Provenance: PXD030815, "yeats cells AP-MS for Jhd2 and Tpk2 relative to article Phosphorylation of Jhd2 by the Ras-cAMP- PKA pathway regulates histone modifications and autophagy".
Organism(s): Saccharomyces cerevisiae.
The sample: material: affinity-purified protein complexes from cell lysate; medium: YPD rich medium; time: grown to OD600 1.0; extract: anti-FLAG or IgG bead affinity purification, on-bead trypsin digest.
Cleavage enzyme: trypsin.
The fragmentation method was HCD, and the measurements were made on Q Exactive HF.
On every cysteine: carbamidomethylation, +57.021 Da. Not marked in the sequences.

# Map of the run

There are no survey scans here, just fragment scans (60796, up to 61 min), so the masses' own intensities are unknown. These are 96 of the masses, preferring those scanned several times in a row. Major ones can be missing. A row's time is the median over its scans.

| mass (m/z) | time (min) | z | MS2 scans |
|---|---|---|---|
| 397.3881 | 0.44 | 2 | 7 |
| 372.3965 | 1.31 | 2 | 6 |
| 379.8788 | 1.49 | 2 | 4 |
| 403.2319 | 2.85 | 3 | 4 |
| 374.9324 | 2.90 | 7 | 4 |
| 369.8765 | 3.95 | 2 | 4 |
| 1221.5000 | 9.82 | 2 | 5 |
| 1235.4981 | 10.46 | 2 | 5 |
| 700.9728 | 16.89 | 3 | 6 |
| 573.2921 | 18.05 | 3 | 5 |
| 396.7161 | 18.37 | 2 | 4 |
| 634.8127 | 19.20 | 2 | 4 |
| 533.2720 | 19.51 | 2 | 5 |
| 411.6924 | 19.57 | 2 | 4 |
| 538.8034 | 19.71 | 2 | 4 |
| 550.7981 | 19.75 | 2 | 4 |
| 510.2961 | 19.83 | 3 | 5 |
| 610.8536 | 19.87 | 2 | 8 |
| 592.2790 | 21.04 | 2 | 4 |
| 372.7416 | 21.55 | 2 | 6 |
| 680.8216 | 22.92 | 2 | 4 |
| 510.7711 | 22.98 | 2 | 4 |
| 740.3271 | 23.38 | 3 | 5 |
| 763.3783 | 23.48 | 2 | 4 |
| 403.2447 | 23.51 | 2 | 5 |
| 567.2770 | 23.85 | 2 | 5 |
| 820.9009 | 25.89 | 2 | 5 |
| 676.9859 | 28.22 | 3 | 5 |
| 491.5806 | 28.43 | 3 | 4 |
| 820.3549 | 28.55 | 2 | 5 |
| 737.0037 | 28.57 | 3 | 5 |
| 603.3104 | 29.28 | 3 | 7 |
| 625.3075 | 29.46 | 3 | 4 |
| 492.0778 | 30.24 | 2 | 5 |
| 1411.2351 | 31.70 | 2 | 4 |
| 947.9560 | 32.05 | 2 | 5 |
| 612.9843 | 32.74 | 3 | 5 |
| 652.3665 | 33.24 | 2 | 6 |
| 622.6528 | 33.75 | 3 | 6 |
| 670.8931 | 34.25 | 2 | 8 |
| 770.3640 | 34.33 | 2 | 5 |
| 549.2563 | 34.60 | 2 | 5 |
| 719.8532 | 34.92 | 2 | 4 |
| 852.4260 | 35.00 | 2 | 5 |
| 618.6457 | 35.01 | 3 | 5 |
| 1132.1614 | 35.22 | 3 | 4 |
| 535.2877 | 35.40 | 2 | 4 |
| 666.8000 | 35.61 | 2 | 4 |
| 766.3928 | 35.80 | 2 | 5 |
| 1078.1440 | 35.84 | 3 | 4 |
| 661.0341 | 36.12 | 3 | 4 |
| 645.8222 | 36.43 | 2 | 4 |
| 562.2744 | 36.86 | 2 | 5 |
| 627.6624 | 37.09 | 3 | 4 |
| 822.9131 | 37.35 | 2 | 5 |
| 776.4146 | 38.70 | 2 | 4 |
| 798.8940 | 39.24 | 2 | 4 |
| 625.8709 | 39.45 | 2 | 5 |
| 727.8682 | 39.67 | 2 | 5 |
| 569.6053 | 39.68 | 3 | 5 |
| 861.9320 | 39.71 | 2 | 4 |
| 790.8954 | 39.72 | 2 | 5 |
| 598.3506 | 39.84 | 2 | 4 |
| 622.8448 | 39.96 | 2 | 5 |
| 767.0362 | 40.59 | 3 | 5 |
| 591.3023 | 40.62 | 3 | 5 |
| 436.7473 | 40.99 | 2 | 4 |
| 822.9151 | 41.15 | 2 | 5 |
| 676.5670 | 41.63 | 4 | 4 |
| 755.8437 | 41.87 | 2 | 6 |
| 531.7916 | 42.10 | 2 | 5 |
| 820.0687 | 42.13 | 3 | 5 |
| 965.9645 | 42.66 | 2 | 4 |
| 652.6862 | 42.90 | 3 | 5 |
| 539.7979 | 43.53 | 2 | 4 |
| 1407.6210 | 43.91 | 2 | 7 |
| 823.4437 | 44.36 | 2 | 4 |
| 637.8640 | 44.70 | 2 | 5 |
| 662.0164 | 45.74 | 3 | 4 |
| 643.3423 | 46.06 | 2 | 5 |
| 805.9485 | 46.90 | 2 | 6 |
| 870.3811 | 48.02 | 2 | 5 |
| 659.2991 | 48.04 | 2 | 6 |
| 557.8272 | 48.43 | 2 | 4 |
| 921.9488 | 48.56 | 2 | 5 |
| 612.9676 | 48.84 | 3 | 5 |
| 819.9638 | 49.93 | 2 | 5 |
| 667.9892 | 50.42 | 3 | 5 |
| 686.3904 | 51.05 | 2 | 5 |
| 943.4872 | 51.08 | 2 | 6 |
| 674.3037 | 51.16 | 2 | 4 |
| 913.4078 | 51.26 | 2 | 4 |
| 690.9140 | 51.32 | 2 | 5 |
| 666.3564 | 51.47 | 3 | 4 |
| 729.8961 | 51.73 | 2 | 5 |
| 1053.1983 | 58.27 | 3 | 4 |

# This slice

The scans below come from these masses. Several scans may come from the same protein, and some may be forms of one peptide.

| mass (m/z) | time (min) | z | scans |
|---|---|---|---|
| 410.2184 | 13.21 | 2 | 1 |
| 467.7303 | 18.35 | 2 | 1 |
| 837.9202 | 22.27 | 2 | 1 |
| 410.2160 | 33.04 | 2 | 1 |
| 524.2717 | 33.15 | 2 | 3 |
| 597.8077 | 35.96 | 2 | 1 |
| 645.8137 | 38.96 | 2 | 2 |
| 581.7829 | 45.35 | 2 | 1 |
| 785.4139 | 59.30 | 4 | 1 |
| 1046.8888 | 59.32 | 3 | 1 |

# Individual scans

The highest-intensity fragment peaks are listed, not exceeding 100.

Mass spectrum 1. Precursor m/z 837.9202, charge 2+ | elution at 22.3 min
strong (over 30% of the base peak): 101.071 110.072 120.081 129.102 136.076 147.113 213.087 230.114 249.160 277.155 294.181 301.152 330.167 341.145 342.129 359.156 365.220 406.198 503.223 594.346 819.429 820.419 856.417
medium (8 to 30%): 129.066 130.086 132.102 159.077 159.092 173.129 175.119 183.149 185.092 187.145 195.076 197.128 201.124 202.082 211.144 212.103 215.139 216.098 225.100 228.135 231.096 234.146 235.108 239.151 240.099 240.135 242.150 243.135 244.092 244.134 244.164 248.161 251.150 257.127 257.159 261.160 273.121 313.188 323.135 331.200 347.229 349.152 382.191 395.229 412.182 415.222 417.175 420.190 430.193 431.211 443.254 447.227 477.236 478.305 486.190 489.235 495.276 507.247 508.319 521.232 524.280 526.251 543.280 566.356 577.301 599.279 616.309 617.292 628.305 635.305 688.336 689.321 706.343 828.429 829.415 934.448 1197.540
First choice: KQQQDLDPEDIAFK
Posterior probability: 0.99
From: Translation machinery-associated protein 7 (TMA7, Q3E764)
Fragment assignments: 101.071 imm. Q, 120.081 imm. F, 129.102 y1-H2O, 130.086 y1-NH3, 147.113 y1, 239.151 b2-H2O, 240.135 b2-NH3, 257.159 b2, 277.155 y2-NH3, 294.181 y2, 342.129 DPE internal, 365.220 y3, 447.227 DIAF internal, 477.236 b8++, 478.305 y4, 495.276 b4-H2O, 524.280 y9++, 526.251 PEDIA internal, 599.279 b10++, 628.305 b5, 819.429 y7, 829.415 prec-NH3++, 856.417 b7, 934.448 y8, 1197.540 b10

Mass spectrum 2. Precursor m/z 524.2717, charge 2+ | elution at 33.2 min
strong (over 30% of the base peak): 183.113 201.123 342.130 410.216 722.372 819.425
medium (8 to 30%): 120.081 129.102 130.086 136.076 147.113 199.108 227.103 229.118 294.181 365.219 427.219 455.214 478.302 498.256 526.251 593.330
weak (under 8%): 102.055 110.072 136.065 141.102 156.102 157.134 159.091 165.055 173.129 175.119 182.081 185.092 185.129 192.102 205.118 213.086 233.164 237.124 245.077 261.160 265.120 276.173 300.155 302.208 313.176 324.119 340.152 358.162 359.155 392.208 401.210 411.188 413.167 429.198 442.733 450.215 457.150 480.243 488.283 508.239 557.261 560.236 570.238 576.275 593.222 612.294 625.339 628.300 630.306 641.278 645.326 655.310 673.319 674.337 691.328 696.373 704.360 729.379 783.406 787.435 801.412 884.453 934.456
Compared with scan 1, the neutral mass is about 627.30 Da lighter. Recurring here: scan 1's y1, y2, y3, y4, y7 and y8. Shifted by that mass: that scan's b7 to 229.118 (b2 here), b10 to 570.238 (b5 here).
First choice: LDPEDIAFK
Posterior probability: 0.99
From: Translation machinery-associated protein 7 (TMA7, Q3E764)
Fragment assignments: 102.055 imm. E, 120.081 imm. F, 129.102 y1-H2O, 130.086 y1-NH3, 147.113 y1, 157.134 IA-CO internal, 185.092 DP-CO internal, 185.129 IA internal, 199.108 PE-CO internal, 201.123 a2, 213.086 DP internal, 227.103 PE internal, 229.118 b2, 245.077 ED internal, 276.173 y2-H2O, 294.181 y2, 300.155 DIA internal, 324.119 DPE-H2O internal, 340.152 EDI-H2O internal, 342.130 DPE internal, 358.162 EDI internal, 365.219 y3, 401.210 y7-H2O++, 410.216 y7++, 427.219 a4, 429.198 EDIA internal, 455.214 b4, 478.302 y4, 526.251 PEDIA internal, 570.238 b5, 593.330 y5, 673.319 PEDIAF internal, 704.360 y6-H2O, 722.372 y6, 801.412 y7-H2O, 819.425 y7, 934.456 y8

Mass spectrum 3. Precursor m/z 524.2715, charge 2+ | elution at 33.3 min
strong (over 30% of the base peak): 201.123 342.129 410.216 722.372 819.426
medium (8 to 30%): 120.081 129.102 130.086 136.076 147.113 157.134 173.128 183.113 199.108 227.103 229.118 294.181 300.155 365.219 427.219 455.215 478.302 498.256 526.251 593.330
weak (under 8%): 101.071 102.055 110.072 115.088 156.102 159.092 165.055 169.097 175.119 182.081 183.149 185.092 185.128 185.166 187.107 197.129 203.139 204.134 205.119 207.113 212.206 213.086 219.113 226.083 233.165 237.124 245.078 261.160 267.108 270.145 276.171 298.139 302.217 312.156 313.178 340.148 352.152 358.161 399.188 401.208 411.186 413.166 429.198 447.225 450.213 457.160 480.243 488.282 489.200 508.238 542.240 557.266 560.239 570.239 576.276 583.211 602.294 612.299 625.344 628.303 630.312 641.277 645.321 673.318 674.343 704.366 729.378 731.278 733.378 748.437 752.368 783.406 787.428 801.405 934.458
The same precursor as scan 2 and at about the same time. Recurring here: scan 2's y2, y3, y4, y5, y6, y7, y7++ and y8.
First choice: LDPEDIAFK
Posterior probability: 0.99
From: Translation machinery-associated protein 7 (TMA7, Q3E764)
Fragment assignments: 102.055 imm. E, 120.081 imm. F, 129.102 y1-H2O, 130.086 y1-NH3, 147.113 y1, 157.134 IA-CO internal, 185.092 DP-CO internal, 185.128 IA internal, 199.108 PE-CO internal, 201.123 a2, 213.086 DP internal, 219.113 AF internal, 227.103 PE internal, 229.118 b2, 245.078 ED internal, 276.171 y2-H2O, 294.181 y2, 300.155 DIA internal, 340.148 EDI-H2O internal, 342.129 DPE internal, 358.161 EDI internal, 365.219 y3, 401.208 y7-H2O++, 410.216 y7++, 427.219 a4, 429.198 EDIA internal, 447.225 DIAF internal, 455.215 b4, 457.160 DPED internal, 478.302 y4, 526.251 PEDIA internal, 570.239 b5, 593.330 y5, 673.318 PEDIAF internal, 704.366 y6-H2O, 722.372 y6, 819.426 y7, 934.458 y8

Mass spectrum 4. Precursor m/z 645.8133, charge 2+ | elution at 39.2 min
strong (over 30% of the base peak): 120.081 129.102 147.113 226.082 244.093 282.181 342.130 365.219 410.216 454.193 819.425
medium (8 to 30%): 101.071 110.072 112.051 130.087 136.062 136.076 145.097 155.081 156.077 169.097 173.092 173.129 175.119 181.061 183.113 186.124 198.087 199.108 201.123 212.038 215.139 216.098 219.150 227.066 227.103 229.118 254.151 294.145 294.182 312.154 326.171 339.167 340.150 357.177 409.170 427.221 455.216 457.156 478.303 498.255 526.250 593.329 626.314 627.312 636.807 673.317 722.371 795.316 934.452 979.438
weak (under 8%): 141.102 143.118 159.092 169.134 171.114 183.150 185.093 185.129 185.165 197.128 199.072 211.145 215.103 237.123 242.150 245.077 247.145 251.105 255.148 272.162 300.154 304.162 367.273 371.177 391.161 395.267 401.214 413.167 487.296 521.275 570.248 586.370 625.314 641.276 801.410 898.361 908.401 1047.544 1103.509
Against scan 2, this peptide measures about 243.08 Da heavier. The peaks in common include scan 2's y2, y3, y4, y5, y6, y7, y7++ and y8.
First choice: QDLDPEDIAFK
Posterior probability: 0.99
From: Translation machinery-associated protein 7 (TMA7, Q3E764)
Fragment assignments: 101.071 a1, 120.081 imm. F, 129.102 y1-H2O, 130.087 y1-NH3, 147.113 y1, 185.129 IA internal, 199.108 PE-CO internal, 201.123 DL-CO internal, 216.098 a2, 226.082 b2-H2O, 227.066 b2-NH3, 227.103 PE internal, 229.118 DL internal, 244.093 b2, 245.077 ED internal, 294.182 y2, 300.154 DIA internal, 326.171 LDP internal, 339.167 b3-H2O, 340.150 b3-NH3, 342.130 DPE internal, 357.177 b3, 365.219 y3, 401.214 y7-H2O++, 410.216 y7++, 454.193 b4-H2O, 455.216 LDPE internal, 457.156 DPED internal, 478.303 y4, 526.250 PEDIA internal, 593.329 y5, 636.807 prec-H2O++, 673.317 PEDIAF internal, 722.371 y6, 795.316 b7-H2O, 801.410 y7-H2O, 819.425 y7, 908.401 b8-H2O, 934.452 y8, 979.438 b9-H2O, 1047.544 y9

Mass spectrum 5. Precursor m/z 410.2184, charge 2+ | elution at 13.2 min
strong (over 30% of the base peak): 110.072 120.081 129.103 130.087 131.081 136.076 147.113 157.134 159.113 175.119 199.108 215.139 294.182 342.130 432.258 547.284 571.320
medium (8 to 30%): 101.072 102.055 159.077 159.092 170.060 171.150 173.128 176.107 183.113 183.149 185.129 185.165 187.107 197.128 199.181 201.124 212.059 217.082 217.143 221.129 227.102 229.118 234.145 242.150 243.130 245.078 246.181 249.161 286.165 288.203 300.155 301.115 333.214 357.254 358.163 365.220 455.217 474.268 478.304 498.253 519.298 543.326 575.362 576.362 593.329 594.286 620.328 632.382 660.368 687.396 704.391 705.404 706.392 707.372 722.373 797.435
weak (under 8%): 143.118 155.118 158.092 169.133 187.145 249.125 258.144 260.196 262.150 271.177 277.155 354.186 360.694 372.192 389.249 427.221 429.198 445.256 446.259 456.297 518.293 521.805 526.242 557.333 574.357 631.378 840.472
Against scan 3, this peptide measures about 228.11 Da lighter. Shared peaks include that scan's y1, y2, y3, y4, y5 and y6. Moved by the same mass: that scan's b4 to 227.102 (b2 here), b5 to 342.130 (b3 here).
First choice: PEDIAFK
Posterior probability: 0.90
From: Translation machinery-associated protein 7 (TMA7, Q3E764)
Fragment assignments: 102.055 imm. E, 120.081 imm. F, 129.103 y1-H2O, 130.087 y1-NH3, 147.113 y1, 199.108 a2, 227.102 b2, 277.155 y2-NH3, 294.182 y2, 300.155 DIA internal, 342.130 b3, 358.163 EDI internal, 365.220 y3, 427.221 a4, 429.198 EDIA internal, 455.217 b4, 478.304 y4, 593.329 y5, 722.373 y6

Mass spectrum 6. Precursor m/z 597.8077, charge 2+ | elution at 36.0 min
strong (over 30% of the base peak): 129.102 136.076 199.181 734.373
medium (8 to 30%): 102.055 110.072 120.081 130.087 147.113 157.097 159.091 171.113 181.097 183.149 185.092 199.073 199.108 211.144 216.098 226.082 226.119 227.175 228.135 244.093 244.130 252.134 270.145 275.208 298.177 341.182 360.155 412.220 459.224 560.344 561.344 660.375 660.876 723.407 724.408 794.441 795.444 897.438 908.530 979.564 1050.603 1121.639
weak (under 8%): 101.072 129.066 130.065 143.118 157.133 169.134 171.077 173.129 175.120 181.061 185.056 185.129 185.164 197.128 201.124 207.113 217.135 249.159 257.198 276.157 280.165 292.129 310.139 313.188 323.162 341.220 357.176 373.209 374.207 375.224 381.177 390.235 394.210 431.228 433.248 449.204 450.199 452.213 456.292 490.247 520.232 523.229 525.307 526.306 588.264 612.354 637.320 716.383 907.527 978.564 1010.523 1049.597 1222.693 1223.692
First choice: SPLYPFDVEK
Posterior probability: 0.99
From: Translation initiation factor eIF2B subunit beta (GCD7, P32502)
Fragment assignments: 102.055 imm. E, 120.081 imm. F, 129.102 y1-H2O, 130.087 y1-NH3, 136.076 imm. Y, 147.113 y1, 157.097 a2, 185.092 b2, 276.157 y2, 280.165 b3-H2O, 298.177 b3, 360.155 PFD internal, 374.207 PLY internal, 375.224 y3, 459.224 PFDV internal, 490.247 y4, 588.264 PFDVE internal, 637.320 y5, 734.373 y6, 897.438 y7, 1010.523 y8

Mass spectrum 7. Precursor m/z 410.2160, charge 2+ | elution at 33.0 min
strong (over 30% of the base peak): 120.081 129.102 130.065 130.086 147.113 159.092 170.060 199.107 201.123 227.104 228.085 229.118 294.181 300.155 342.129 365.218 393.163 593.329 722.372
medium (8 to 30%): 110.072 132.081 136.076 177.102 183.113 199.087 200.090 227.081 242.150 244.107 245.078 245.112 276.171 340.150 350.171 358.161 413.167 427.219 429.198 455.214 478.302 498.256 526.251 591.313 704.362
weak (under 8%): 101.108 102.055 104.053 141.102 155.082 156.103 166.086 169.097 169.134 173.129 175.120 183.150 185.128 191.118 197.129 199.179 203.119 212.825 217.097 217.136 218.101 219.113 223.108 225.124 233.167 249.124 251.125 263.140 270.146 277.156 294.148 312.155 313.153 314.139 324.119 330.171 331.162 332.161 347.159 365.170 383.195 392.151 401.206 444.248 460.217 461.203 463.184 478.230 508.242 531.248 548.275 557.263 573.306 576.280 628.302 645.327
Same precursor as scan 5, but 20 min later. Recurring here: scan 5's b3, b4, y1, y2, y3, y4, y5 and y6.
First choice: PEDIAFK
Posterior probability: 0.99
From: Translation machinery-associated protein 7 (TMA7, Q3E764)
Fragment assignments: 101.108 imm. K, 102.055 imm. E, 120.081 imm. F, 129.102 y1-H2O, 130.086 y1-NH3, 147.113 y1, 185.128 IA internal, 191.118 AF-CO internal, 199.107 a2, 201.123 DI-CO internal, 219.113 AF internal, 227.104 b2, 229.118 DI internal, 245.078 ED internal, 276.171 y2-H2O, 277.156 y2-NH3, 294.181 y2, 300.155 DIA internal, 324.119 b3-H2O, 340.150 EDI-H2O internal, 342.129 b3, 358.161 EDI internal, 365.218 y3, 401.206 prec-H2O++, 427.219 a4, 429.198 EDIA internal, 455.214 b4, 478.302 y4, 498.256 a5, 508.242 b5-H2O, 526.251 b5, 593.329 y5, 704.362 y6-H2O, 722.372 y6

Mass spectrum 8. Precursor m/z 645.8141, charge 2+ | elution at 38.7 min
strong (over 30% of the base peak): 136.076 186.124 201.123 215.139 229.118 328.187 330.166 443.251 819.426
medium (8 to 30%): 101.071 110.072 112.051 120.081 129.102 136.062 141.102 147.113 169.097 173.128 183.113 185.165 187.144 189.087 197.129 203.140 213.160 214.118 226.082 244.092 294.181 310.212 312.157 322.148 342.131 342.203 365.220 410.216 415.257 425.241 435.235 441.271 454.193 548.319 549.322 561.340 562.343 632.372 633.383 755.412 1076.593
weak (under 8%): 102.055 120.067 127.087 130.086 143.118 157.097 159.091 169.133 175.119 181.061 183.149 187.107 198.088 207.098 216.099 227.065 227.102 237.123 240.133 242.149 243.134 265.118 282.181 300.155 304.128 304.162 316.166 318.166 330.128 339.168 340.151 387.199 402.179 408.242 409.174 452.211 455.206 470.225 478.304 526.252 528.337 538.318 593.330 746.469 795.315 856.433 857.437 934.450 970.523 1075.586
Same precursor as scan 4 and at about the same time. Recurring here: that scan's y1, y2, y3, y4, y5, y7, y7++ and y8.
First choice: QDLDPEDIAFK
Posterior probability: 0.99
From: Translation machinery-associated protein 7 (TMA7, Q3E764)
Fragment assignments: 101.071 a1, 102.055 imm. E, 120.081 imm. F, 129.102 y1-H2O, 130.086 y1-NH3, 147.113 y1, 216.099 a2, 226.082 b2-H2O, 227.065 b2-NH3, 244.092 b2, 294.181 y2, 339.168 b3-H2O, 340.151 b3-NH3, 365.220 y3, 410.216 y7++, 454.193 b4-H2O, 478.304 y4, 593.330 y5, 795.315 b7-H2O, 819.426 y7, 934.450 y8

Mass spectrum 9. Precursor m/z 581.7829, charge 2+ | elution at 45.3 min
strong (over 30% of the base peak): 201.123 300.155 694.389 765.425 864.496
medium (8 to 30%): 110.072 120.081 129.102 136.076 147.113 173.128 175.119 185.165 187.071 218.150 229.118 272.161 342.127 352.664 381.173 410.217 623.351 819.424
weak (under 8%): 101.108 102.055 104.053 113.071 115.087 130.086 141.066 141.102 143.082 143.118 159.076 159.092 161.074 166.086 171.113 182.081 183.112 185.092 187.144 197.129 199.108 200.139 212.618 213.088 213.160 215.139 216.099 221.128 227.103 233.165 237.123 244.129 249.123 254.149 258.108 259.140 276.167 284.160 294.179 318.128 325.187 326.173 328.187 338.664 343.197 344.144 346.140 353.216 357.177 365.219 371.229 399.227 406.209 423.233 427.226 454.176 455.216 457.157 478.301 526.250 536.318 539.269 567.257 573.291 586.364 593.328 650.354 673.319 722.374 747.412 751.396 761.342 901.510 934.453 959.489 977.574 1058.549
Against scan 2, this peptide measures about 115.02 Da heavier. Shared peaks include scan 2's y2, y3, y4, y5, y6, y7, y7++ and y8. Shifted by that mass: that scan's b2 to 344.144 (b3 here).
First choice: DLDPEDIAFK
Posterior probability: 0.99
From: Translation machinery-associated protein 7 (TMA7, Q3E764)
Fragment assignments: 101.108 imm. K, 102.055 imm. E, 120.081 imm. F, 129.102 y1-H2O, 130.086 y1-NH3, 147.113 y1, 201.123 a2, 229.118 b2, 294.179 y2, 300.155 DIA internal, 326.173 LDP internal, 342.127 DPE internal, 344.144 b3, 365.219 y3, 410.217 y7++, 455.216 LDPE internal, 457.157 DPED internal, 478.301 y4, 526.250 PEDIA internal, 593.328 y5, 673.319 PEDIAF internal, 722.374 y6, 819.424 y7, 934.453 y8

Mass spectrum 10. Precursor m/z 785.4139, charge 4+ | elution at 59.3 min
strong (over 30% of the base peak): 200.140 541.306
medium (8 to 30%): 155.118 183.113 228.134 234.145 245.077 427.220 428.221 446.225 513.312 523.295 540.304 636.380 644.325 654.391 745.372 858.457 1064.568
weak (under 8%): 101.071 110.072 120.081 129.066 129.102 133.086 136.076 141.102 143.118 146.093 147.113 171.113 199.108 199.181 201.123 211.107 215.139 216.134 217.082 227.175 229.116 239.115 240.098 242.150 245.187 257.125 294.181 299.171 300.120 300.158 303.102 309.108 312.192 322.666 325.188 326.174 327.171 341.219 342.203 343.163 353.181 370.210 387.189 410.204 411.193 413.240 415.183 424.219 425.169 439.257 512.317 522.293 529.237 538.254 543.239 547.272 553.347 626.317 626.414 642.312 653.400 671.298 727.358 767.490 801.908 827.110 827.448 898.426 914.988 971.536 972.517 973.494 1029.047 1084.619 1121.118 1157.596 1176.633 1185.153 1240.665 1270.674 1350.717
First choice: NIDEGIQQIAIDLIHDHEILLTPTPDSK
Posterior probability: 0.99
From: Translation initiation factor eIF2B subunit beta (GCD7, P32502)
Fragment assignments: 101.071 imm. Q, 110.072 imm. H, 129.102 y1-H2O, 143.118 GI-CO internal, 147.113 y1, 171.113 GI internal, 199.108 TP internal, 199.181 LI-CO internal, 200.140 a2, 201.123 ID-CO internal, 211.107 b2-NH3, 215.139 LT internal, 216.134 y2-H2O, 217.082 DE-CO internal, 227.175 LI internal, 228.134 b2, 229.116 ID internal, 234.145 y2, 242.150 IQ internal, 245.077 DE internal, 257.125 QQ internal, 294.181 LTP-H2O internal, 299.171 GIQ internal, 300.120 PDS internal, 300.158 EGI internal, 312.192 LTP internal, 322.666 y6++, 342.203 IDL internal, 343.163 b3, 370.210 IQQ internal, 413.240 IAID internal, 415.183 IDEG internal, 446.225 y4, 547.272 y5, 626.317 y6-H2O, 642.312 b6, 644.325 y6, 727.358 y7-H2O, 745.372 y7, 801.908 y14++, 858.457 y8, 898.426 b8, 914.988 y16++, 971.536 y9, 972.517 y17++, 1029.047 y18++, 1064.568 y19++, 1084.619 y10, 1121.118 y20++, 1176.633 y21-NH3++, 1240.665 y22-NH3++, 1350.717 y12

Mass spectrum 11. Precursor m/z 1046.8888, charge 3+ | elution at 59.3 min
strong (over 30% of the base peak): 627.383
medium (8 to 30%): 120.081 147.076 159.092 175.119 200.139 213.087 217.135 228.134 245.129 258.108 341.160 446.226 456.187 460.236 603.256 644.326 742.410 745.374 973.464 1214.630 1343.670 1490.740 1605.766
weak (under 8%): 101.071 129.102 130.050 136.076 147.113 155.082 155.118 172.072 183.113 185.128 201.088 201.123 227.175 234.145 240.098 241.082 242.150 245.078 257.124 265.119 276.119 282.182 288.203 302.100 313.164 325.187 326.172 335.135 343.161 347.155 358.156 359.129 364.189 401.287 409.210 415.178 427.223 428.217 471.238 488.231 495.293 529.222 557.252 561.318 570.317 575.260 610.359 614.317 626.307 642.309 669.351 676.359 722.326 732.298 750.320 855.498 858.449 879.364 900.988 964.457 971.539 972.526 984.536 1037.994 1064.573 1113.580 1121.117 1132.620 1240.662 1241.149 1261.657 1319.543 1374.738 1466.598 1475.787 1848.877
The same neutral mass as scan 10, at another charge and at about the same time. The peaks in common include scan 10's y2, y4, y6, y7, y8, y9, y19++ and y20++.
First choice: NIDEGIQQIAIDLIHDHEILLTPTPDSK
Posterior probability: 0.90
From: Translation initiation factor eIF2B subunit beta (GCD7, P32502)
Fragment assignments: 101.071 imm. Q, 129.102 y1-H2O, 147.113 y1, 200.139 a2, 228.134 b2, 234.145 y2, 343.161 b3, 364.189 y7-H2O++, 428.217 y4-H2O, 446.226 y4, 529.222 b5, 614.317 a6, 626.307 y6-H2O, 642.309 b6, 644.326 y6, 745.374 y7, 858.449 y8, 971.539 y9, 1064.573 y19++, 1121.117 y20++, 1240.662 y22-NH3++

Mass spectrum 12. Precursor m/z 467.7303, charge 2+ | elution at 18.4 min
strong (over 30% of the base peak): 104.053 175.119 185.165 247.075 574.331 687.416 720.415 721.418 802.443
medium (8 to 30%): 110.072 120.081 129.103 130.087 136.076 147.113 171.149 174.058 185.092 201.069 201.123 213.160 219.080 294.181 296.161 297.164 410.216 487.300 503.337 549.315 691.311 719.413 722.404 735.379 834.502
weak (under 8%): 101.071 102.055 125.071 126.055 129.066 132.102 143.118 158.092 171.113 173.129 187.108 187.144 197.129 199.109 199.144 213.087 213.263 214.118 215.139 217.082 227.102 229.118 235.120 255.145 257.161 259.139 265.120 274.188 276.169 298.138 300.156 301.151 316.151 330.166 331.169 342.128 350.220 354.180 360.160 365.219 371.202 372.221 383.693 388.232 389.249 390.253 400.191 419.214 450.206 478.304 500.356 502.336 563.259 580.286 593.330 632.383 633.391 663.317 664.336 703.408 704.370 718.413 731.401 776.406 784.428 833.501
Against scan 3, the neutral mass is about 113.08 Da lighter. Recurring here: scan 3's y1, y2, y3, y4, y5 and y7++. Moved by the same mass: that scan's b4 to 342.128 (b3 here).
First choice: DPEDIAFK
Posterior probability: 0.90
From: Translation machinery-associated protein 7 (TMA7, Q3E764)
Fragment assignments: 102.055 imm. E, 120.081 imm. F, 129.103 y1-H2O, 130.087 y1-NH3, 147.113 y1, 185.092 a2, 213.087 b2, 276.169 y2-H2O, 294.181 y2, 342.128 b3, 365.219 y3, 410.216 y7++, 478.304 y4, 593.330 y5

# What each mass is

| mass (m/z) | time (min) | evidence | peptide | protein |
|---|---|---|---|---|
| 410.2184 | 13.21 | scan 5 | PEDIAFK | TMA7 |
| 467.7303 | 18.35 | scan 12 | DPEDIAFK | TMA7 |
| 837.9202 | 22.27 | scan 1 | KQQQDLDPEDIAFK | TMA7 |
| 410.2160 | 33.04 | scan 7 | PEDIAFK | TMA7 |
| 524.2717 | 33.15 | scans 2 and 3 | LDPEDIAFK | TMA7 |
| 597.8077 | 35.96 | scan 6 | SPLYPFDVEK | GCD7 |
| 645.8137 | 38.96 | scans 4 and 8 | QDLDPEDIAFK | TMA7 |
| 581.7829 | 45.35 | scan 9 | DLDPEDIAFK | TMA7 |
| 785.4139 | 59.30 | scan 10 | NIDEGIQQIAIDLIHDHEILLTPTPDSK | GCD7 |
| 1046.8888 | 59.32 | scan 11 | NIDEGIQQIAIDLIHDHEILLTPTPDSK | GCD7 |

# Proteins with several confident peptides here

- Scans 1, 2, 3, 4, 5, 7, 8, 9 and 12: 6 peptides of Translation machinery-associated protein 7 (TMA7, Q3E764). These scans cover residues 17-30 of its 64 residues.
- Scans 6, 10 and 11: 2 peptides of Translation initiation factor eIF2B subunit beta (GCD7, P32502). These scans cover residues 167-194 and 302-311 of its 381 residues.